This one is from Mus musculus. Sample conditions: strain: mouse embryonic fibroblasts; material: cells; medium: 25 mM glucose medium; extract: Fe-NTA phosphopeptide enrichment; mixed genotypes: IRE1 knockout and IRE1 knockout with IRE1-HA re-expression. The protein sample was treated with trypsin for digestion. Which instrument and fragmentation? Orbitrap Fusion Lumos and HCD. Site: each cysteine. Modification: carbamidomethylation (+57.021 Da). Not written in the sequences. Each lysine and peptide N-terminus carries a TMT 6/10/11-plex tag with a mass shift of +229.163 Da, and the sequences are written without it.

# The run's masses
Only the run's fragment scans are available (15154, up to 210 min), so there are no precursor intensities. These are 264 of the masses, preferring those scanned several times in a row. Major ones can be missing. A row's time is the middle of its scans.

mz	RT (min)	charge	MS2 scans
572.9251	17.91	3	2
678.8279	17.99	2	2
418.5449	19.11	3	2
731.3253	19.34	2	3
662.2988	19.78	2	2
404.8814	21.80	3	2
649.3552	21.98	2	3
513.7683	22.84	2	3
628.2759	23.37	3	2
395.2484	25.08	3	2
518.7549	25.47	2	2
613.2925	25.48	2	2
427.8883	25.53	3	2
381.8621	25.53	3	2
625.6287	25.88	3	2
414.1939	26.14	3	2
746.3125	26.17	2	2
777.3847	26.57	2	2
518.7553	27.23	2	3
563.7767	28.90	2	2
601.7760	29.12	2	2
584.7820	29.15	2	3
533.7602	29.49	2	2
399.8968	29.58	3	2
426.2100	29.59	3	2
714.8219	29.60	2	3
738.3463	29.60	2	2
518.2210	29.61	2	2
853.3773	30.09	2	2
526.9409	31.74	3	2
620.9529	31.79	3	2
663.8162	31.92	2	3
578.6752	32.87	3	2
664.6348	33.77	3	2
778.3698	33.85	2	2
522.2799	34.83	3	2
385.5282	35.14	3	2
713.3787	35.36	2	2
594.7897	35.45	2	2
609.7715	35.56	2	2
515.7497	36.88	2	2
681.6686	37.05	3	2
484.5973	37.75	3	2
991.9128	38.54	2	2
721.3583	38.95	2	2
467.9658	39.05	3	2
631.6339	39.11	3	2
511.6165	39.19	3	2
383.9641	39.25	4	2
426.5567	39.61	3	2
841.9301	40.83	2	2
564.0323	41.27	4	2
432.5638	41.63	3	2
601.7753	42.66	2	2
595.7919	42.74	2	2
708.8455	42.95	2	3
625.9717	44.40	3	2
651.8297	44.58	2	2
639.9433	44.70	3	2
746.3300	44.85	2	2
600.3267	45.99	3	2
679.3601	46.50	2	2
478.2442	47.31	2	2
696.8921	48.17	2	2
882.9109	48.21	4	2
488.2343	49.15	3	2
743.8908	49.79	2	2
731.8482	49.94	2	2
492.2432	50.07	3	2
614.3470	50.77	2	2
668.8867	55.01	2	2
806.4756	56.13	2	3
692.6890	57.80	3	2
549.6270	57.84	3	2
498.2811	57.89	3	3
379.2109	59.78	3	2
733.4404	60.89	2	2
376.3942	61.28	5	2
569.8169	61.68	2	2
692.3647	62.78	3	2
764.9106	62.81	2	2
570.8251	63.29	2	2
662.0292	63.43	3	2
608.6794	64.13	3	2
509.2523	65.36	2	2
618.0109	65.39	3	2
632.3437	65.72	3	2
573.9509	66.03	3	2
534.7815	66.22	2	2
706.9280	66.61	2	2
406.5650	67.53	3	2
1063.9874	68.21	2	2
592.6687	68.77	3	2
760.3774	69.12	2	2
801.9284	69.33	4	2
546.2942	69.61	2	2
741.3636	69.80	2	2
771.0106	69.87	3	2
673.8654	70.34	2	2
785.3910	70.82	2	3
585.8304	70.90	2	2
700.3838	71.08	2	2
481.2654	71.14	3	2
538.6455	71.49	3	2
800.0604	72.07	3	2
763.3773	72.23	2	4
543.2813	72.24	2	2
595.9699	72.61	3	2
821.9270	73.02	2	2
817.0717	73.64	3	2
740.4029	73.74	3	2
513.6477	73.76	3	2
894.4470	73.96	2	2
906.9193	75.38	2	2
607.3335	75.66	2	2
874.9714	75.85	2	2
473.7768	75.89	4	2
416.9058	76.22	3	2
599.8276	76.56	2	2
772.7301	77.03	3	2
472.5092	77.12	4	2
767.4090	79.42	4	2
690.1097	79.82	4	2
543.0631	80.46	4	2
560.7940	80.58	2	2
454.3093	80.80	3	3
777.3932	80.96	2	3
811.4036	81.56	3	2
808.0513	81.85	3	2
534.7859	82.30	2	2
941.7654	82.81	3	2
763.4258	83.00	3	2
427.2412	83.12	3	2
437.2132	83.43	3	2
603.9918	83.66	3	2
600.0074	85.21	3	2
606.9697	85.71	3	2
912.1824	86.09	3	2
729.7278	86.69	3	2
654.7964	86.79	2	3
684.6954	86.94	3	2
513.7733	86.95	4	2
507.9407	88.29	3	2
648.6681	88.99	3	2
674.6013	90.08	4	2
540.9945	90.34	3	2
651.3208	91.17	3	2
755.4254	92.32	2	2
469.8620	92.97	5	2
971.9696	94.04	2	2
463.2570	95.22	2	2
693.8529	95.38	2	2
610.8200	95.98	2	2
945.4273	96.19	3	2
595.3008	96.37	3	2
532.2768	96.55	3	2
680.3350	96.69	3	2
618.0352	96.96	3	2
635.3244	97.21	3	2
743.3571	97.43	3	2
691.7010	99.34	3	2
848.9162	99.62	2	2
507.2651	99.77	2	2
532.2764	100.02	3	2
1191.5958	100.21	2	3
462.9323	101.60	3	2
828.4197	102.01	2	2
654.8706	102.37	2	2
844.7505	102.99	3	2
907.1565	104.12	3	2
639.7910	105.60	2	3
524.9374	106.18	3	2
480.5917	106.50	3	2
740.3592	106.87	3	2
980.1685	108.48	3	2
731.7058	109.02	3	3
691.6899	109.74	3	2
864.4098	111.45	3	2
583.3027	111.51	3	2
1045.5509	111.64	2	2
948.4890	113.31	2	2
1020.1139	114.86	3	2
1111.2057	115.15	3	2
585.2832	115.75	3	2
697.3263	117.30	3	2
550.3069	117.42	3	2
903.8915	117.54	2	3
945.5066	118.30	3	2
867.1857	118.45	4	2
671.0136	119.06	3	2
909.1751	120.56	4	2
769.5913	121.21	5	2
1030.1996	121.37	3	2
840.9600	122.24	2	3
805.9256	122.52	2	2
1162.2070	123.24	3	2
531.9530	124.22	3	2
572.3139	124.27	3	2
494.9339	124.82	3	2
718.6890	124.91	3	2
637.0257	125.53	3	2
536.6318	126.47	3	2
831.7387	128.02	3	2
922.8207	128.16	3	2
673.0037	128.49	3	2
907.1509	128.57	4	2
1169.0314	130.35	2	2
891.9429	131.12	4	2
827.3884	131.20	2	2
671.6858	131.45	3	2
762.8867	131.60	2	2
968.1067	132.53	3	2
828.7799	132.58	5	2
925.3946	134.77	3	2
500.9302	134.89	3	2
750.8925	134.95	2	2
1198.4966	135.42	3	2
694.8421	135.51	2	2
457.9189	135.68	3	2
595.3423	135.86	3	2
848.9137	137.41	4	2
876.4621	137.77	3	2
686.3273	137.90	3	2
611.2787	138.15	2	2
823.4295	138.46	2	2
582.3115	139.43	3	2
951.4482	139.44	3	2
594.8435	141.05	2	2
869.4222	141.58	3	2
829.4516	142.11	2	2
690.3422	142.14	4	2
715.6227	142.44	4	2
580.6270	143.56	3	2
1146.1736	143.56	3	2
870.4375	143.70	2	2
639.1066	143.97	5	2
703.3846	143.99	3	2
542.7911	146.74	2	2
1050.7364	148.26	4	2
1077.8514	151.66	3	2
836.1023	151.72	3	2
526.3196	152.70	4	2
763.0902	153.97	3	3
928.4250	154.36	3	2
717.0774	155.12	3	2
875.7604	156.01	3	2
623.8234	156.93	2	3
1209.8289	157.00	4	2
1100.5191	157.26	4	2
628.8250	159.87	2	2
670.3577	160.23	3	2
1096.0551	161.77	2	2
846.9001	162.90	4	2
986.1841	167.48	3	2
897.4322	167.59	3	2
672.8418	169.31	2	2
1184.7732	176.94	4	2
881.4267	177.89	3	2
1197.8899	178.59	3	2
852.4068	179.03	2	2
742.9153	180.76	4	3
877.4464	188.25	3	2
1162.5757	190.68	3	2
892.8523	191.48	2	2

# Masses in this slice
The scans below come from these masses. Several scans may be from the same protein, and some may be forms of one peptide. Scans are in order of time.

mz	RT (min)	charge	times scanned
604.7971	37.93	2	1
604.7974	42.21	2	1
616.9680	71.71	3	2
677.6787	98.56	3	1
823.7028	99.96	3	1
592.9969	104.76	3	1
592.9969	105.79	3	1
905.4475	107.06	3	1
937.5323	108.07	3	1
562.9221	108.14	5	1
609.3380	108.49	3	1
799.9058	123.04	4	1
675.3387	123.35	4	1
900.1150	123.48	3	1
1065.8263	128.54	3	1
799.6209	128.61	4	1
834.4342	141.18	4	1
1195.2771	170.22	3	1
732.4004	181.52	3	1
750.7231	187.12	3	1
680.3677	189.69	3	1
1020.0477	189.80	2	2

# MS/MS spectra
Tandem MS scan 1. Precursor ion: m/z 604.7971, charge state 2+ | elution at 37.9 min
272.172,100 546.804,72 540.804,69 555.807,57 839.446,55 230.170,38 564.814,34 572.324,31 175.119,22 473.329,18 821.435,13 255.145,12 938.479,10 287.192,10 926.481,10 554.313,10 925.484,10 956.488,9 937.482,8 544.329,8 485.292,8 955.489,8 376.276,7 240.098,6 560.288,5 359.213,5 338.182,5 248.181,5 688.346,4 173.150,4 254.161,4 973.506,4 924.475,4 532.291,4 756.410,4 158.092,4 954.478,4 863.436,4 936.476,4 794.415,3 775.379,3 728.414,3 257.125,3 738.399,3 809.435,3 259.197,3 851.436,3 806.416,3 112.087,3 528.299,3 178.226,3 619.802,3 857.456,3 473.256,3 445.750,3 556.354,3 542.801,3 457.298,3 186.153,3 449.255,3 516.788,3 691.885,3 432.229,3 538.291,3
Proposed sequence: GPTSPST(ph)PR (0.98)
Fragment annotation: 112.087 (immonium R-NH3), 158.092 (y1-NH3), 175.119 (y1), 230.170 (intact tag), 254.161 (y2-H2O), 255.145 (y2-NH3), 259.197 (a1), 272.172 (y2), 287.192 (b1), 457.298 (a3), 485.292 (b3), 544.329 (a4), 554.313 (b4-H2O), 555.807 (prec-H3PO4++), 572.324 (b4), 728.414 (a6), 738.399 (b6-H2O), 756.410 (b6), 839.446 (b7-H3PO4)

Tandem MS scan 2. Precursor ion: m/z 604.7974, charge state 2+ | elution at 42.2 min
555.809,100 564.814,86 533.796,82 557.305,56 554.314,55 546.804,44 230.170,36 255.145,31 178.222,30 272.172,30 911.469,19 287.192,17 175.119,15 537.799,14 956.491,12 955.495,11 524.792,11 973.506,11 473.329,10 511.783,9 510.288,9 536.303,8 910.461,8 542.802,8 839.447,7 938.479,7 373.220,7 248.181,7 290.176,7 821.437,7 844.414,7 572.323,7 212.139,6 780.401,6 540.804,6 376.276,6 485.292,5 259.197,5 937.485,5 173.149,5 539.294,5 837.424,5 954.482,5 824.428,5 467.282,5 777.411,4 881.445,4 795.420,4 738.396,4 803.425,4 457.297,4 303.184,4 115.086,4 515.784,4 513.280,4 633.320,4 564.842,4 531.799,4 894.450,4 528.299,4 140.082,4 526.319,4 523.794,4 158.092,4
The same precursor as scan 1, but 4 min later. A modification may sit on another residue here, which would move the fragments between the two sites. The peaks in common include that scan's b1, b3, y1 and y2.
Proposed sequence: GPTS(ph)PSTPR (0.95)
Fragment annotation: 158.092 (y1-NH3), 175.119 (y1), 230.170 (intact tag), 255.145 (y2-NH3), 259.197 (a1), 272.172 (y2), 287.192 (b1), 373.220 (y3), 457.297 (a3), 467.282 (b3-H2O), 485.292 (b3), 539.294 (y5-H2O), 554.314 (b4-H3PO4), 555.809 (prec-H3PO4++), 557.305 (y5), 738.396 (b6-H3PO4), 824.428 (y8-H3PO4), 839.447 (b7-H3PO4)

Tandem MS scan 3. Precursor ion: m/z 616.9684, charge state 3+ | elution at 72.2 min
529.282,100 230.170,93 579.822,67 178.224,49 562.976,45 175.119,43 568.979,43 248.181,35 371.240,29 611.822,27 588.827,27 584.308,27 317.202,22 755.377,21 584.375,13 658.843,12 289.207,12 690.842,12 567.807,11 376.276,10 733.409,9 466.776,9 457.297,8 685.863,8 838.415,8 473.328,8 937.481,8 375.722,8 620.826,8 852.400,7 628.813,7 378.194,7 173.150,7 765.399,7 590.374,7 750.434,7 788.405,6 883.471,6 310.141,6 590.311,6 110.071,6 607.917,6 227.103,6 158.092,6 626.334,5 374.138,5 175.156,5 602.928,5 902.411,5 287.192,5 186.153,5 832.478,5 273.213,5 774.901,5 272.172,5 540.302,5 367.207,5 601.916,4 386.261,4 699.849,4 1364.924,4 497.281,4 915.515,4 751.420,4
Proposed sequence: SPDPEM(ox)VPRGS(ph)PVR (0.99)
Fragment annotation: 158.092 (y1-NH3), 175.119 (y1), 230.170 (intact tag), 289.207 (a1), 310.141 (int PDP), 317.202 (b1), 371.240 (y3), 374.138 (int PEM(ox)), 375.722 (y7-H3PO4++), 386.261 (a2), 497.281 (y5-H3PO4), 529.282 (b3), 584.308 (prec-H3PO4+++), 611.822 (y11-H3PO4++), 626.334 (b4), 690.842 (b11-H3PO4++), 750.434 (y7-H3PO4), 755.377 (b5), 838.415 (b6-CH4SO), 902.411 (b6), 937.481 (b7-CH4SO)

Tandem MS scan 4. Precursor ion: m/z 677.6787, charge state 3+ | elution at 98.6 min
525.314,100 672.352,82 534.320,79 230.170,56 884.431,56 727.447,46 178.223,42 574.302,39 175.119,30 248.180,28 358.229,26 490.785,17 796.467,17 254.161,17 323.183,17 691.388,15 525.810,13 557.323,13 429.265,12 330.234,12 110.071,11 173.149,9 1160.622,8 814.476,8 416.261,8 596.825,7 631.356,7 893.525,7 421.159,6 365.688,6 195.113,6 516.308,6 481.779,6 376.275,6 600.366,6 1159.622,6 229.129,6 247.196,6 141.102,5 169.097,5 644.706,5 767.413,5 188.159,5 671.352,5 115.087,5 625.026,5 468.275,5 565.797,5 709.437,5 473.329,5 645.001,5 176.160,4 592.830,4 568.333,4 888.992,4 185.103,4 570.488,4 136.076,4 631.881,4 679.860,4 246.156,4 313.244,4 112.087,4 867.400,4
Proposed sequence: QAQDPDPRS(ph)PTLGIAR (0.98)
Fragment annotation: 112.087 (immonium R-NH3), 175.119 (y1), 229.129 (y2-NH3), 230.170 (intact tag), 246.156 (y2), 254.161 (int PR), 330.234 (a1), 358.229 (b1), 416.261 (y4), 421.159 (int PRS(ph)), 429.265 (b2), 525.314 (y10-H3PO4++), 557.323 (b3), 574.302 (y10++), 631.356 (y12-H3PO4++), 672.352 (b4), 709.437 (y7-H2O), 727.447 (y7), 796.467 (y8-H3PO4), 867.400 (b6-NH3), 884.431 (b6)

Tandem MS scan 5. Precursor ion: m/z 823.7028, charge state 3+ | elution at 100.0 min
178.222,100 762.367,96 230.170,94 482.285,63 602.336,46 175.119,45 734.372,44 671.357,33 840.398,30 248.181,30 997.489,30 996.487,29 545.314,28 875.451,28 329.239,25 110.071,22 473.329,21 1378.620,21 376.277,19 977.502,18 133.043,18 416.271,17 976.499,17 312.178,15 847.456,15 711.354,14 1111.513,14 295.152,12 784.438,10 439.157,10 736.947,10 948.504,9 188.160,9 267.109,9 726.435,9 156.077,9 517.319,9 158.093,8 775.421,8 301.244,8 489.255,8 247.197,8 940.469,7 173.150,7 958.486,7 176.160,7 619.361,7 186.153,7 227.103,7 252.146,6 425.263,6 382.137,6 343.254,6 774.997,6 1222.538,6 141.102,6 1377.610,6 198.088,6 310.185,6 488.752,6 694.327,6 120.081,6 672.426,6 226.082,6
Proposed sequence: VSEGCLTSS(ph)QDGVENDGLHR (0.70) or VSEGCLTS(ph)SQDGVENDGLHR (0.25)
Too few site-determining ions to place the modification firmly.
Fragment annotation under the best match: 110.071 (immonium H), 133.043 (immonium C(cam)), 158.093 (y1-NH3), 175.119 (y1), 230.170 (intact tag), 295.152 (y2-NH3), 301.244 (a1), 312.178 (y2), 329.239 (b1), 416.271 (b2), 425.263 (y3), 482.285 (y4), 517.319 (a3), 545.314 (b3), 602.336 (b4), 694.327 (y6-NH3), 711.354 (y6), 734.372 (a5), 762.367 (b5), 840.398 (y7), 847.456 (a6), 875.451 (b6), 948.504 (a7), 958.486 (b7-H2O), 976.499 (b7), 977.502 (b7 M+1), 996.487 (y9), 997.489 (y9 M+1), 1111.513 (y10), 1222.538 (y11-NH3)

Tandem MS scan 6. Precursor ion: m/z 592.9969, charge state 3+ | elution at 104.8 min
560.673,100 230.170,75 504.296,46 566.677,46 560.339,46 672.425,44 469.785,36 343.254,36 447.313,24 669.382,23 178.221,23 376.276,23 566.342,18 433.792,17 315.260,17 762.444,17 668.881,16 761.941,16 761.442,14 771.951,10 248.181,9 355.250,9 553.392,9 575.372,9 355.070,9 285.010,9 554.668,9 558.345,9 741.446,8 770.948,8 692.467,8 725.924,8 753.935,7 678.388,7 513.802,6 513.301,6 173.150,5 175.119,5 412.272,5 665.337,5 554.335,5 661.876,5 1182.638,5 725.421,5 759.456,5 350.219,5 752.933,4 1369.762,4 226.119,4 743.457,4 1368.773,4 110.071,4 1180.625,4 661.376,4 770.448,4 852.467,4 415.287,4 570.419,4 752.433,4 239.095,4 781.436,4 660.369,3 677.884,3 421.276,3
Proposed sequence: LPLRNDS(ph)PQAK (0.99)
Fragment annotation: 230.170 (intact tag), 315.260 (a1), 343.254 (b1), 355.250 (b4++), 376.276 (y1), 412.272 (b5++), 447.313 (y2), 469.785 (b6++), 504.296 (b7-H3PO4++), 553.392 (b3), 558.345 (y3-NH3), 560.339 (prec-H3PO4+++), 575.372 (y3), 668.881 (y10-H3PO4++), 669.382 (y10-H3PO4++ M+1), 672.425 (y4), 692.467 (b4-NH3), 741.446 (y5-H3PO4)

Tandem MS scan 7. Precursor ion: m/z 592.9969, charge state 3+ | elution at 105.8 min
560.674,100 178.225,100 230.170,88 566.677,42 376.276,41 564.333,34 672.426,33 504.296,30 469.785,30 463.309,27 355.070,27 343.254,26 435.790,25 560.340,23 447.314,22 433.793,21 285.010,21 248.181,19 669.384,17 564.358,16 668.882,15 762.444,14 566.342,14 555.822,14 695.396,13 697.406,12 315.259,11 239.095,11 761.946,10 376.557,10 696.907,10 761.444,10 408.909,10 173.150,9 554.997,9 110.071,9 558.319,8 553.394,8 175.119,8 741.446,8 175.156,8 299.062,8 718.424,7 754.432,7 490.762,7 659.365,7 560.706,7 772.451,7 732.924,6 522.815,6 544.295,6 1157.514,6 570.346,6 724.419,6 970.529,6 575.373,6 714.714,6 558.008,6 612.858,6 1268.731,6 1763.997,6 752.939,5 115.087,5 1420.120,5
The same precursor as scan 6. Recurring here: scan 6's b1, b3, b6++, y1, y2, y3 and y4.
Proposed sequence: LPLRNDS(ph)PQAK (0.99)
Fragment annotation: 230.170 (intact tag), 315.259 (a1), 343.254 (b1), 376.276 (y1), 447.314 (y2), 469.785 (b6++), 504.296 (b7-H3PO4++), 553.394 (b3), 560.340 (prec-H3PO4+++), 575.373 (y3), 668.882 (y10-H3PO4++), 669.384 (y10-H3PO4++ M+1), 672.426 (y4), 741.446 (y5-H3PO4)

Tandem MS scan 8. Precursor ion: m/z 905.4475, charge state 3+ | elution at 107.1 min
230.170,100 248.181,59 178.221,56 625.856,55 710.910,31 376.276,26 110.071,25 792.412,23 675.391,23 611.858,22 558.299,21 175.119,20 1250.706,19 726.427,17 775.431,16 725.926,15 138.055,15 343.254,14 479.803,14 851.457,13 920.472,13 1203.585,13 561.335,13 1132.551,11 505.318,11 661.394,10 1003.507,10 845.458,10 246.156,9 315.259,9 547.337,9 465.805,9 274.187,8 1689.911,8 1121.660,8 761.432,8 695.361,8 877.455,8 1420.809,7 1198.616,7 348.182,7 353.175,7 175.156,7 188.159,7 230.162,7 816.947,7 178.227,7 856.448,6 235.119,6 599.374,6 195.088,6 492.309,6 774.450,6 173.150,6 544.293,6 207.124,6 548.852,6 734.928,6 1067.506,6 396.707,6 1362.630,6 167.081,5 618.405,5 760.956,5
Proposed sequence: IKEEYEVAEM(ox)GAPHGS(ph)ASVR (0.55) or IKEEYEVAEM(ox)GAPHGSAS(ph)VR (0.45)
Too few site-determining ions to place the modification firmly.
Fragment annotation under the best match: 110.071 (immonium H), 175.119 (y1), 230.170 (intact tag), 274.187 (y2), 315.259 (a1), 343.254 (b1), 348.182 (y7-H3PO4++), 396.707 (y8-H3PO4++), 479.803 (b4++), 558.299 (y6-H3PO4), 561.335 (b5++), 625.856 (b6++), 675.391 (b7++), 695.361 (y7-H3PO4), 710.910 (b8++), 775.431 (b9++), 792.412 (y8-H3PO4), 877.455 (b11++), 920.472 (y10-H3PO4), 1067.506 (y11-H3PO4), 1121.660 (b5), 1250.706 (b6), 1420.809 (b8), 1689.911 (b11-CH4SO)

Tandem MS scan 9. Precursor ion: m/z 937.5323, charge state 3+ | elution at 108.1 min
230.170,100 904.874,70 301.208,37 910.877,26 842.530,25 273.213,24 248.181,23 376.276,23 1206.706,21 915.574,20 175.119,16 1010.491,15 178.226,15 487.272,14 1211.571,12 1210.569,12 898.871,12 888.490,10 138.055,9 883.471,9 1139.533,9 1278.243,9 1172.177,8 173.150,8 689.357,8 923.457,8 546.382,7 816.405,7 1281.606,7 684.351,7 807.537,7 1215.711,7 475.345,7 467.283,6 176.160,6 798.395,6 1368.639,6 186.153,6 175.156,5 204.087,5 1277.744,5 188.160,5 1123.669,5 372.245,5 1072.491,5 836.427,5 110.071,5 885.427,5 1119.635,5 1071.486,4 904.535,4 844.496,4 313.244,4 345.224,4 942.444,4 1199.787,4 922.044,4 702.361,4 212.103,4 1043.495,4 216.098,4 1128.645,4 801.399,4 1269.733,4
Proposed sequence: APS(ph)LTSDSEGKKPAQAVK (0.90) or APSLT(ph)SDSEGKKPAQAVK (0.05) or APSLTS(ph)DSEGKKPAQAVK (0.05)
Too few site-determining ions to place the modification firmly.
Fragment annotation under the best match: 230.170 (intact tag), 273.213 (a1), 301.208 (b1), 376.276 (y1), 467.283 (b3-H3PO4), 475.345 (y2), 546.382 (y3), 807.537 (y9++), 842.530 (y6), 883.471 (b7-H3PO4), 904.874 (prec-H3PO4+++), 915.574 (y11++), 1119.635 (b16-H3PO4++), 1123.669 (y15++), 1199.787 (y7), 1206.706 (y17-H3PO4++)

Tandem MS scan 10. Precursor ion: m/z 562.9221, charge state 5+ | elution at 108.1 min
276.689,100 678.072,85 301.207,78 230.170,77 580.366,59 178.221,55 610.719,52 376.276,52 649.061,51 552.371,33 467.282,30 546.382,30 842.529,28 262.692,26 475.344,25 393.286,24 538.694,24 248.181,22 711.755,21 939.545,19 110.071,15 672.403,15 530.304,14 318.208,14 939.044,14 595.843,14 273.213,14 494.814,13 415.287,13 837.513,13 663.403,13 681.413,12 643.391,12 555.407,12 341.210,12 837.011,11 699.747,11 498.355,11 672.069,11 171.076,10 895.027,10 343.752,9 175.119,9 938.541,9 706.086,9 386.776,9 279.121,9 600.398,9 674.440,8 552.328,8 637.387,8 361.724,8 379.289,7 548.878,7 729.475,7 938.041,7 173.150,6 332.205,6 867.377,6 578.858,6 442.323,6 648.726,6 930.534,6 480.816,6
The same neutral mass as scan 9, at another charge and at about the same time. Shared peaks include that scan's b1, y1, y2, y3 and y6.
Proposed sequence: APS(ph)LTSDSEGKKPAQAVK (0.98)
Fragment annotation: 230.170 (intact tag), 273.213 (a1), 301.207 (b1), 376.276 (y1), 415.287 (int GK), 467.282 (b3-H3PO4), 475.344 (y2), 538.694 (y9+++), 546.382 (y3), 580.366 (b4-H3PO4), 600.398 (y7++), 610.719 (y11+++), 649.061 (y12+++), 674.440 (y4), 678.072 (y13+++), 681.413 (b5-H3PO4), 711.755 (y14+++), 842.529 (y6)

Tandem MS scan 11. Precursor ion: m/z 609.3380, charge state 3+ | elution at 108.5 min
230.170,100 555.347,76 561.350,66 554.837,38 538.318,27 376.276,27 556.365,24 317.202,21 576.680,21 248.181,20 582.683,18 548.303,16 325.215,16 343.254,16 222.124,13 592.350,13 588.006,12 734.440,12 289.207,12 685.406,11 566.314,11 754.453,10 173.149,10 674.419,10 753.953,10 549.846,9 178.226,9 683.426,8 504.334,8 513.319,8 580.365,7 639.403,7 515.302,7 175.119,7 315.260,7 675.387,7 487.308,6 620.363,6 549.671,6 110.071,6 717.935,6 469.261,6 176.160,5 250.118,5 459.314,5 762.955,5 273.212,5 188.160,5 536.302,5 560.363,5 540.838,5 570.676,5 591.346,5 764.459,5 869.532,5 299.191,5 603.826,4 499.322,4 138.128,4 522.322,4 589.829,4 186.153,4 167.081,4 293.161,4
Proposed sequence: SPTLGIART(ph)PM(ox)K (0.99)
Fragment annotation: 230.170 (intact tag), 289.207 (a1), 317.202 (b1), 376.276 (y1), 459.314 (y2-CH4SO), 487.308 (a3), 513.319 (b8++), 515.302 (b3), 554.837 (b9-H3PO4++), 556.365 (y3-CH4SO), 576.680 (prec-H3PO4+++), 588.006 (prec-CH4SO+++), 603.826 (b9++), 620.363 (y3), 685.406 (b5), 869.532 (b7)

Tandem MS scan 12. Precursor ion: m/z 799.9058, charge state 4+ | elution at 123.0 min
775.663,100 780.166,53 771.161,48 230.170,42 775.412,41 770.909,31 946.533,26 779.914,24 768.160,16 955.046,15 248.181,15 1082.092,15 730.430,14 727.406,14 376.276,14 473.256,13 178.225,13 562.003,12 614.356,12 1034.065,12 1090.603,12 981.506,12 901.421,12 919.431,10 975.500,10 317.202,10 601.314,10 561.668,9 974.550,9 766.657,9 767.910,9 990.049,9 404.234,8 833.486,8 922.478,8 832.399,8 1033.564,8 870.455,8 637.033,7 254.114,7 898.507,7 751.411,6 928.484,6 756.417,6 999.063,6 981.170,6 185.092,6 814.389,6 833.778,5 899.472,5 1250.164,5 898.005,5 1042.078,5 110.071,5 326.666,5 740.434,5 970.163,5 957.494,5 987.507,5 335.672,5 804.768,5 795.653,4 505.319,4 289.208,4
Proposed sequence: SSS(ph)QSGSSPSSPESVLRPRPFPQEK (0.65) or SSSQS(ph)GSSPSSPESVLRPRPFPQEK (0.15) or SSSQSGSS(ph)PSSPESVLRPRPFPQEK (0.10) or SSSQSGS(ph)SPSSPESVLRPRPFPQEK (0.05)
Too few site-determining ions to place the modification firmly.
Fragment annotation under the best match: 230.170 (intact tag), 289.208 (a1), 317.202 (b1), 376.276 (y1), 404.234 (b2), 473.256 (b3-H3PO4), 505.319 (y2), 561.668 (y12+++), 562.003 (y12+++ M+1), 601.314 (b4-H3PO4), 614.356 (y8++), 637.033 (y14+++), 727.406 (y17+++), 730.430 (y4), 740.434 (y10-NH3++), 756.417 (y18+++), 775.412 (prec-H3PO4++++), 775.663 (prec-H3PO4++++ M+1), 795.653 (prec-NH3++++), 832.399 (b7-H3PO4), 833.486 (y12-NH3++), 898.005 (y13-NH3++), 898.507 (y13-NH3++ M+1), 919.431 (b8-H3PO4), 946.533 (y14-NH3++), 955.046 (y14++), 974.550 (y6), 990.049 (y15-NH3++), 1033.564 (y16-NH3++), 1034.065 (y16-NH3++ M+1), 1042.078 (y16++), 1082.092 (y17-NH3++), 1090.603 (y17++)

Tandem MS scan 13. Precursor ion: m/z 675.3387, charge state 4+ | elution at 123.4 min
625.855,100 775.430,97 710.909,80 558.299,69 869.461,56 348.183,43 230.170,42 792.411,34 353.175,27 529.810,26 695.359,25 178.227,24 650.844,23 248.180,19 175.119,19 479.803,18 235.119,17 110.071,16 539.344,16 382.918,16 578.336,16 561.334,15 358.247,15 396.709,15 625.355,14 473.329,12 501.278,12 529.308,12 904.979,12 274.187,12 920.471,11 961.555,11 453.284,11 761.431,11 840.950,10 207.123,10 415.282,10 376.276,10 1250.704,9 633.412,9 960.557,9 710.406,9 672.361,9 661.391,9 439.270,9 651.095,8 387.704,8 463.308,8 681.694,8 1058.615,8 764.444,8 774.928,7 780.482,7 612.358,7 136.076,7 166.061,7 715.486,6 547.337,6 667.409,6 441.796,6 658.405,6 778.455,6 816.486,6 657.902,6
Proposed sequence: IKEEYEVAEMGAPHGSAS(ph)VR (0.55) or IKEEYEVAEMGAPHGS(ph)ASVR (0.45)
Too few site-determining ions to place the modification firmly.
Fragment annotation under the best match: 110.071 (immonium H), 136.076 (immonium Y), 175.119 (y1), 207.123 (int PH-CO), 230.170 (intact tag), 235.119 (int PH), 274.187 (y2), 348.183 (y7-H3PO4++), 396.709 (y8-H3PO4++), 415.282 (b3++), 479.803 (b4++), 501.278 (y5-H3PO4), 558.299 (y6-H3PO4), 561.334 (b5++), 625.855 (b6++), 650.844 (prec-H3PO4++++), 651.095 (prec-H3PO4++++ M+1), 681.694 (b14+++), 695.359 (y7-H3PO4), 710.909 (b8++), 775.430 (b9++), 792.411 (y8-H3PO4), 840.950 (b10++), 869.461 (b11++), 904.979 (b12++), 920.471 (y10-H3PO4), 1250.704 (b6)

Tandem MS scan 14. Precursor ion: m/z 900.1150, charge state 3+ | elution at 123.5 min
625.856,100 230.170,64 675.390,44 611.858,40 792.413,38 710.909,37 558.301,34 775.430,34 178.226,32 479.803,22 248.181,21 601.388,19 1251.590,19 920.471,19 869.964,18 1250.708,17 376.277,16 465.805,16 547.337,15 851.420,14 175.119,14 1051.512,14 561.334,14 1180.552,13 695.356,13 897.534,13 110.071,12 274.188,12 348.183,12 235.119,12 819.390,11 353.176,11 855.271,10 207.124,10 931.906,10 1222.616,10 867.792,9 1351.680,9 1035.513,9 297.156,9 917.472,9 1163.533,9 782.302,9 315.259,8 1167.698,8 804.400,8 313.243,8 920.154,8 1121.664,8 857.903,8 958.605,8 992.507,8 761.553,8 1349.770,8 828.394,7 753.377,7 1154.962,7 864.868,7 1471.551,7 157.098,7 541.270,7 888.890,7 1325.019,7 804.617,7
Proposed sequence: IKEEYEVAEMGAPHGSAS(ph)VR (0.55) or IKEEYEVAEMGAPHGS(ph)ASVR (0.40)
Too few site-determining ions to place the modification firmly.
Fragment annotation under the best match: 110.071 (immonium H), 175.119 (y1), 207.124 (int PH-CO), 230.170 (intact tag), 235.119 (int PH), 274.188 (y2), 315.259 (a1), 348.183 (y7-H3PO4++), 479.803 (b4++), 558.301 (y6-H3PO4), 561.334 (b5++), 625.856 (b6++), 675.390 (b7++), 695.356 (y7-H3PO4), 710.909 (b8++), 775.430 (b9++), 792.413 (y8-H3PO4), 920.471 (y10-H3PO4), 958.605 (b4), 1051.512 (y11-H3PO4), 1121.664 (b5), 1180.552 (y12-H3PO4), 1250.708 (b6), 1251.590 (y13-H3PO4), 1349.770 (b7)

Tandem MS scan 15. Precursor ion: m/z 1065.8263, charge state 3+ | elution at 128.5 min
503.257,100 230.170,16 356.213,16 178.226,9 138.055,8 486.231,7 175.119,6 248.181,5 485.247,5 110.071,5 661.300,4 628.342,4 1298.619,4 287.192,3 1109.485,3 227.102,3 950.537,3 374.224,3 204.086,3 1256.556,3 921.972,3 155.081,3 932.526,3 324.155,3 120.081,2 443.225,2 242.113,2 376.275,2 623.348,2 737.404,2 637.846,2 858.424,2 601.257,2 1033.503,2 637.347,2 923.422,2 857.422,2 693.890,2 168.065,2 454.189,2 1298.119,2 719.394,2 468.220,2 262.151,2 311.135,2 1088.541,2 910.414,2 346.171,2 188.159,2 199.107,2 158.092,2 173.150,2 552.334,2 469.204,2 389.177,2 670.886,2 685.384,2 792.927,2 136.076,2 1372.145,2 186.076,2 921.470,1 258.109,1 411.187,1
Proposed sequence: GSPVRHSPPELS(ph)QEEFGESFADPGSSR (0.45) or GS(ph)PVRHSPPELSQEEFGESFADPGSSR (0.40)
Too few site-determining ions to place the modification firmly.
Fragment annotation under the best match: 110.071 (immonium H), 120.081 (immonium F), 155.081 (int PG), 158.092 (y1-NH3), 175.119 (y1), 199.107 (int PE-CO), 227.102 (int PE), 230.170 (intact tag), 242.113 (int PGS), 258.109 (int QE), 262.151 (y2), 287.192 (b1), 324.155 (int PPE), 356.213 (b2-H2O), 374.224 (b2), 389.177 (y4-NH3), 411.187 (int SPPE), 485.247 (y5-H2O), 486.231 (y5-NH3), 503.257 (y5), 552.334 (b4-H2O), 601.257 (y6-NH3), 628.342 (b10-H2O++), 637.347 (b10++), 637.846 (b10++ M+1), 693.890 (b11++), 921.470 (b15-H3PO4++), 921.972 (b15-H3PO4++ M+1), 923.422 (y9), 932.526 (b7-H2O), 950.537 (b7), 1109.485 (y11), 1256.556 (y12), 1298.119 (b22-H3PO4++), 1298.619 (b22-H3PO4++ M+1)

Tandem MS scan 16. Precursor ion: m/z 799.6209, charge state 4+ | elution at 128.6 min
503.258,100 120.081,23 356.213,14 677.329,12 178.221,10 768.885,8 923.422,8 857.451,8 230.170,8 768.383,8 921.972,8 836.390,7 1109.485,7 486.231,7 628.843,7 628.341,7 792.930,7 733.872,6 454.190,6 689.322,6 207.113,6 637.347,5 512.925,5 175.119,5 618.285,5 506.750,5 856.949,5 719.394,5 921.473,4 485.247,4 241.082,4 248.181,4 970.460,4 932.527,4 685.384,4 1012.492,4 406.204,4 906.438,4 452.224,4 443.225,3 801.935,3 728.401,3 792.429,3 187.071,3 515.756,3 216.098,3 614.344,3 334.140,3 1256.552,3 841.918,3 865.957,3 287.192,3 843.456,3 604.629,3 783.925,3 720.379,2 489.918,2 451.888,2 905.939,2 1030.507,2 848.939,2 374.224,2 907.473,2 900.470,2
Proposed sequence: GS(ph)PVRHSPPELSQEEFGESFADPGSSR (0.95)
Fragment annotation: 120.081 (immonium F), 175.119 (y1), 187.071 (int GE), 216.098 (int SQ), 230.170 (intact tag), 287.192 (b1), 334.140 (int EFG), 356.213 (b2-H3PO4), 406.204 (y4), 451.888 (b10+++), 452.224 (b10+++ M+1), 454.190 (b2), 485.247 (y5-H2O), 486.231 (y5-NH3), 503.258 (y5), 506.750 (b7-H2O++), 515.756 (b7++), 618.285 (y6), 628.341 (b10-H3PO4++), 628.843 (b10-H3PO4++ M+1), 677.329 (b10++), 689.322 (y7), 728.401 (b12-H3PO4++), 733.872 (b11++), 768.383 (b12-H2O++), 768.885 (b12-H2O++ M+1), 792.429 (b13-H3PO4++), 836.390 (y8), 856.949 (b14-H3PO4++), 857.451 (b14-H3PO4++ M+1), 905.939 (b14++), 906.438 (b14++ M+1), 921.473 (b15-H3PO4++), 921.972 (b15-H3PO4++ M+1), 923.422 (y9), 932.527 (b7-H3PO4), 970.460 (b15++), 1012.492 (b7-H2O), 1030.507 (b7), 1109.485 (y11), 1256.552 (y12)

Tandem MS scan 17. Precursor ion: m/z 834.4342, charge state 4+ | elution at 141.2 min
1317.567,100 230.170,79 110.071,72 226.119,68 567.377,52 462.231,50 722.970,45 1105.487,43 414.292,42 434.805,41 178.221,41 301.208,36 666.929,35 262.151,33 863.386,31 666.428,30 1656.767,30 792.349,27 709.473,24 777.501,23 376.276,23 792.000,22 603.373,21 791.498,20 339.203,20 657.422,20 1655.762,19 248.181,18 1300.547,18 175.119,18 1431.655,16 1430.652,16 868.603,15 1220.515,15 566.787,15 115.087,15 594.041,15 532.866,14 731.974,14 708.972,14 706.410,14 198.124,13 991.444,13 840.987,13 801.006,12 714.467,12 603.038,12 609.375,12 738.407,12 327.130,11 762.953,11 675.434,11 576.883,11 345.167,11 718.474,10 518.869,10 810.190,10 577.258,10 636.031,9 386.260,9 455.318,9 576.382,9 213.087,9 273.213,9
Proposed sequence: ALPKPVS(ph)PTLHPQLPDNQASQDAESR (0.95) or ALPKPVSPT(ph)LHPQLPDNQASQDAESR (0.05)
Too few site-determining ions to place the modification firmly.
Fragment annotation under the best match: 110.071 (immonium H), 175.119 (y1), 198.124 (int PQ-CO), 213.087 (int PD), 226.119 (int PQ), 230.170 (intact tag), 262.151 (y2), 273.213 (a1), 301.208 (b1), 327.130 (int PDN), 339.203 (int PQL), 414.292 (b2), 434.805 (b4++), 455.318 (int PK), 462.231 (y4), 532.866 (b6++), 567.377 (b7-H3PO4++), 577.258 (y5), 666.428 (b9-H3PO4++), 666.929 (b9-H3PO4++ M+1), 706.410 (b9-H2O++), 722.970 (b10-H3PO4++), 762.953 (b10-H2O++), 791.498 (b11-H3PO4++), 792.000 (b11-H3PO4++ M+1), 792.349 (y7), 863.386 (y8), 868.603 (b4), 991.444 (y9), 1105.487 (y10), 1220.515 (y11), 1300.547 (y12-NH3), 1317.567 (y12), 1430.652 (y13), 1431.655 (y13 M+1), 1655.762 (y15), 1656.767 (y15 M+1)

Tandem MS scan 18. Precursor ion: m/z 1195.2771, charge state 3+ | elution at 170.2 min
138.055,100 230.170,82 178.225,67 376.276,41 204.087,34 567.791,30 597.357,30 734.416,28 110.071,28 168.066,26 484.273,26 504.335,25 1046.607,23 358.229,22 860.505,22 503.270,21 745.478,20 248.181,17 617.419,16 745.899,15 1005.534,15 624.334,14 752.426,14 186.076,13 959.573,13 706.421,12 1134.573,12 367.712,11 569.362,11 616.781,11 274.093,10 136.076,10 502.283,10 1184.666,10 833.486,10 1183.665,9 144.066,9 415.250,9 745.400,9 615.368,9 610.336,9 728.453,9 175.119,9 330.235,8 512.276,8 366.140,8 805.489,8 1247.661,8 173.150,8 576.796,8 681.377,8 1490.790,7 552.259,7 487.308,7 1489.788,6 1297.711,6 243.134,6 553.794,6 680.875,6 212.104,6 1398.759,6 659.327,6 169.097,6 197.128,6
Proposed sequence: QGS(ph)LHVGDEILEINGTNVTNHSVDQLQK (0.99)
Fragment annotation: 110.071 (immonium H), 230.170 (intact tag), 243.134 (int EI), 330.235 (a1), 358.229 (b1), 367.712 (b5-H3PO4++), 376.276 (y1), 415.250 (b2), 484.273 (b3-H3PO4), 487.308 (y2-NH3), 503.270 (b8-H3PO4++), 504.335 (y2), 552.259 (b8++), 567.791 (b9-H3PO4++), 597.357 (b4-H3PO4), 616.781 (b9++), 617.419 (y3), 624.334 (b10-H3PO4++), 680.875 (b11-H3PO4++), 681.377 (b11-H3PO4++ M+1), 728.453 (y4-NH3), 734.416 (b5-H3PO4), 745.400 (b12-H3PO4++), 745.478 (y4), 745.899 (b12-H3PO4++ M+1), 833.486 (b6-H3PO4), 860.505 (y5), 959.573 (y6), 1005.534 (b8-H3PO4), 1046.607 (y7), 1134.573 (b9-H3PO4), 1183.665 (y8), 1184.666 (y8 M+1), 1247.661 (b10-H3PO4), 1297.711 (y9), 1398.759 (y10), 1489.788 (b12-H3PO4), 1490.790 (b12-H3PO4 M+1)

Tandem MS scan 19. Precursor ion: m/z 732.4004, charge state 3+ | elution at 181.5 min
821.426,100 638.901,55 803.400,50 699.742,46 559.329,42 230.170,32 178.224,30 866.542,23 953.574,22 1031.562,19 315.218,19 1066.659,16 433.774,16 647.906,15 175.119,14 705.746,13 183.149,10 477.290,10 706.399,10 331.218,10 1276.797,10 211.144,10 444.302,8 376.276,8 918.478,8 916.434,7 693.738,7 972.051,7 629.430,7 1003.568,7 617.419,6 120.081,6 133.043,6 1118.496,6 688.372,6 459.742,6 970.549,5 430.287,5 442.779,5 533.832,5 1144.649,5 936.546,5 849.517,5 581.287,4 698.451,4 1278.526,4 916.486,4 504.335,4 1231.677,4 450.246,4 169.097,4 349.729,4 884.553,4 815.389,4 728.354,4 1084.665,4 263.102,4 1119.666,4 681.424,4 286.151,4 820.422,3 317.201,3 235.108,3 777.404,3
Proposed sequence: TLDFDPLLSPAS(ph)PKR (0.98)
Fragment annotation: 120.081 (immonium F), 169.097 (int PA), 175.119 (y1), 183.149 (int PL-CO), 211.144 (int PL), 230.170 (intact tag), 235.108 (int DF-CO), 263.102 (int DF), 315.218 (y3++), 331.218 (b1), 349.729 (y4-H3PO4++), 433.774 (y6-H3PO4++), 444.302 (b2), 477.290 (y7-H3PO4++), 533.832 (y8-H3PO4++), 559.329 (b3), 629.430 (y3), 638.901 (y10-H3PO4++), 698.451 (y4-H3PO4), 699.742 (prec-H3PO4+++), 706.399 (b4), 821.426 (b5), 866.542 (y6-H3PO4), 918.478 (b6), 953.574 (y7-H3PO4), 1003.568 (a7), 1031.562 (b7), 1066.659 (y8-H3PO4), 1144.649 (b8), 1231.677 (b9), 1276.797 (y10-H3PO4)

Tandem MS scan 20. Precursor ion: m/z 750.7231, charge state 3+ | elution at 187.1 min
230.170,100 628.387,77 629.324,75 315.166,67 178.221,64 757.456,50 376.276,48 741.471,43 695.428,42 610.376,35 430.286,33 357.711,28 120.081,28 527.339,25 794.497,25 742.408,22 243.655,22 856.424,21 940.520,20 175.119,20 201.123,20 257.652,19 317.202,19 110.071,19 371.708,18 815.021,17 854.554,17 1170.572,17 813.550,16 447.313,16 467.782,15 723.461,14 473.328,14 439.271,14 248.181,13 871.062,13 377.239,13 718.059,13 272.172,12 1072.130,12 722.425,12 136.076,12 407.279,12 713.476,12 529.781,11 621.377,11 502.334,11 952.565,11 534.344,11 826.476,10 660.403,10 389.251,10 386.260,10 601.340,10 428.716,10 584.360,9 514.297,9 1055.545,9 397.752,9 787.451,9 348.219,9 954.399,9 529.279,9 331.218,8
Proposed sequence: SPLTILQDDNS(ph)PGTLTLR (0.99)
Fragment annotation: 175.119 (y1), 230.170 (intact tag), 317.202 (b1), 386.260 (a2), 389.251 (y3), 502.334 (y4), 527.339 (b3), 610.376 (b4-H2O), 628.387 (b4), 660.403 (y6), 713.476 (a5), 718.059 (prec-H3PO4+++), 723.461 (b5-H2O), 741.471 (b5), 757.456 (y7), 826.476 (y8-H3PO4), 854.554 (b6), 940.520 (y9-H3PO4), 1055.545 (y10-H3PO4), 1170.572 (y11-H3PO4)

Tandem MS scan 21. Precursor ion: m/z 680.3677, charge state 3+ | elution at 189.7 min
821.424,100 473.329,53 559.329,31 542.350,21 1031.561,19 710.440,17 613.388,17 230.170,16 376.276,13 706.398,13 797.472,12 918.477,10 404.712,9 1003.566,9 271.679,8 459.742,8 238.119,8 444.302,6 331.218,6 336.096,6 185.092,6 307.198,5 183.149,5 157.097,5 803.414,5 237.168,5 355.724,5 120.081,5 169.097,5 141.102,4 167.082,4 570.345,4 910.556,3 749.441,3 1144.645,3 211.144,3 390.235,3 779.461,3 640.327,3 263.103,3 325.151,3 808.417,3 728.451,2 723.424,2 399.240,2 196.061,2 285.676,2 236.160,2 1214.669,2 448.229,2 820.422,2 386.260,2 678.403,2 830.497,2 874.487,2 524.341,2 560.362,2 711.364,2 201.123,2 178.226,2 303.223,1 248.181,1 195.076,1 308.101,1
Relative to scan 19, this peptide measures about 156.10 Da lighter. Shared peaks include scan 19's b1, b2, b3, b4, b5, b6, b7 and b8. Shifted by that mass, divided by the ion's charge: that scan's y3 to 473.329 (y2 here), y3++ to 237.168 (y2++ here).
Proposed sequence: TLDFDPLLSPAS(ph)PK (0.99)
Fragment annotation: 120.081 (immonium F), 141.102 (int PA-CO), 157.097 (int SP-CO), 167.082 (int SP-H2O), 169.097 (int PA), 183.149 (int PL-CO), 185.092 (int SP), 201.123 (int LS), 211.144 (int PL), 230.170 (intact tag), 237.168 (y2++), 263.103 (int DF), 271.679 (y3-H3PO4++), 303.223 (a1), 307.198 (y4-H3PO4++), 331.218 (b1), 336.096 (int PAS(ph)), 355.724 (y5-H3PO4++), 376.276 (y1), 399.240 (y6-H3PO4++), 404.712 (y5++), 444.302 (b2), 448.229 (y6++), 473.329 (y2), 542.350 (y3-H3PO4), 559.329 (b3), 613.388 (y4-H3PO4), 640.327 (y3), 678.403 (a4), 706.398 (b4), 710.440 (y5-H3PO4), 711.364 (y4), 797.472 (y6-H3PO4), 803.414 (b5-H2O), 808.417 (y5), 821.424 (b5), 910.556 (y7-H3PO4), 918.477 (b6), 1003.566 (a7), 1031.561 (b7), 1144.645 (b8)

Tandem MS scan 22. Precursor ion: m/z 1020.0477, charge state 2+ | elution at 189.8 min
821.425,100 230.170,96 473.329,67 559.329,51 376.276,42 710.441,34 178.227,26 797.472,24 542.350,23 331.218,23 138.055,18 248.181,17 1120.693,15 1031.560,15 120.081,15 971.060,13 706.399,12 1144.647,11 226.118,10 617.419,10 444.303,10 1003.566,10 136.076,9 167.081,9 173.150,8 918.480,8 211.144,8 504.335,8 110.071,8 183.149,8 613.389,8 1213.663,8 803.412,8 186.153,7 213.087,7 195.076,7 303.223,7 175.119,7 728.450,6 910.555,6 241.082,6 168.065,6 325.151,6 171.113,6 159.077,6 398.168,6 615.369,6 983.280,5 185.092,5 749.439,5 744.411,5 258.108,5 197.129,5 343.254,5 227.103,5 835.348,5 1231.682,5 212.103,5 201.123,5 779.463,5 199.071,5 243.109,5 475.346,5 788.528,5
The same neutral mass as scan 21, in a different charge state and at about the same time. The peaks in common include scan 21's b3, b4, b5, b6, b7, b8, y1 and y2.
Proposed sequence: TLDFDPLLSPAS(ph)PK (0.98)
Fragment annotation: 120.081 (immonium F), 167.081 (int SP-H2O), 183.149 (int PL-CO), 185.092 (int SP), 201.123 (int LS), 211.144 (int PL), 213.087 (int DP), 230.170 (intact tag), 303.223 (a1), 331.218 (b1), 376.276 (y1), 444.303 (b2), 473.329 (y2), 542.350 (y3-H3PO4), 559.329 (b3), 613.389 (y4-H3PO4), 706.399 (b4), 710.441 (y5-H3PO4), 797.472 (y6-H3PO4), 803.412 (b5-H2O), 821.425 (b5), 910.555 (y7-H3PO4), 918.480 (b6), 971.060 (prec-H3PO4++), 1003.566 (a7), 1031.560 (b7), 1120.693 (y9-H3PO4), 1144.647 (b8), 1213.663 (b9-H2O), 1231.682 (b9)

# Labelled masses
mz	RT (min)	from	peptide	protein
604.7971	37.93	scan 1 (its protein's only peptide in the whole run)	GPTSPST(ph)PR	Npdc1 (rests on one peptide)
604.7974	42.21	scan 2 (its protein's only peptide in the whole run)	GPTS(ph)PSTPR	Npdc1 (rests on one peptide)
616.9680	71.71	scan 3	SPDPEM(ox)VPRGS(ph)PVR	Sec16a
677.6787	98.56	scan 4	QAQDPDPRS(ph)PTLGIAR	Cdca3
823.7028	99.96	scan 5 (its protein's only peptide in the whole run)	VSEGCLTSS(ph)QDGVENDGLHR (site uncertain)	Pus7 (rests on one peptide)
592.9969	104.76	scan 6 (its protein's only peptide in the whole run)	LPLRNDS(ph)PQAK	Zcchc9 (rests on one peptide)
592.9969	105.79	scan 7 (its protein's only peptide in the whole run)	LPLRNDS(ph)PQAK	Zcchc9 (rests on one peptide)
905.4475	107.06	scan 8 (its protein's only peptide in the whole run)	IKEEYEVAEM(ox)GAPHGS(ph)ASVR (site uncertain)	Ifitm3 (rests on one peptide)
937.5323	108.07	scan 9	APS(ph)LTSDSEGKKPAQAVK (site uncertain)	Sec16a
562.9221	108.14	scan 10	APS(ph)LTSDSEGKKPAQAVK	Sec16a
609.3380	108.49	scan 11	SPTLGIART(ph)PM(ox)K	Cdca3
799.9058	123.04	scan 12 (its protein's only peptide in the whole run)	SSS(ph)QSGSSPSSPESVLRPRPFPQEK (site uncertain)	Lrch4 (rests on one peptide)
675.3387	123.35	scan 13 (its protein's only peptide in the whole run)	IKEEYEVAEMGAPHGSAS(ph)VR (site uncertain)	Ifitm3 (rests on one peptide)
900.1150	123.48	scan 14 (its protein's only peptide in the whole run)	IKEEYEVAEMGAPHGSAS(ph)VR (site uncertain)	Ifitm3 (rests on one peptide)
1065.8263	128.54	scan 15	GSPVRHSPPELS(ph)QEEFGESFADPGSSR (site uncertain)	Sec16a
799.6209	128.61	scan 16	GS(ph)PVRHSPPELSQEEFGESFADPGSSR	Sec16a
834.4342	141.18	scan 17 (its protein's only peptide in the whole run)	ALPKPVS(ph)PTLHPQLPDNQASQDAESR (site uncertain)	Znf142 (rests on one peptide)
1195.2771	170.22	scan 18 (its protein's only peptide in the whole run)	QGS(ph)LHVGDEILEINGTNVTNHSVDQLQK	Mpp1 (rests on one peptide)
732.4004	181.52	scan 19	TLDFDPLLSPAS(ph)PKR	Akirin2
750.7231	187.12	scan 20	SPLTILQDDNS(ph)PGTLTLR	Cdca3
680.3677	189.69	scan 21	TLDFDPLLSPAS(ph)PK	Akirin2
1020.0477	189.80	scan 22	TLDFDPLLSPAS(ph)PK	Akirin2

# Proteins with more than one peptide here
- Scans 3, 9, 10, 15 and 16: 3 peptides of Protein transport protein Sec16A (Sec16a, E9QAT4). These scans cover residues 2043-2078 and 2099-2116 of its 2357 residues.
- Scans 4, 11 and 20: 3 peptides of Cell division cycle-associated protein 3 (Cdca3, Q99M54). These scans cover residues 59-78 and 197-214 of its 266 residues.
- Scans 19, 21 and 22: 2 peptides of Akirin-2 (Akirin2, B1AXD8). These scans cover residues 10-24 of its 201 residues.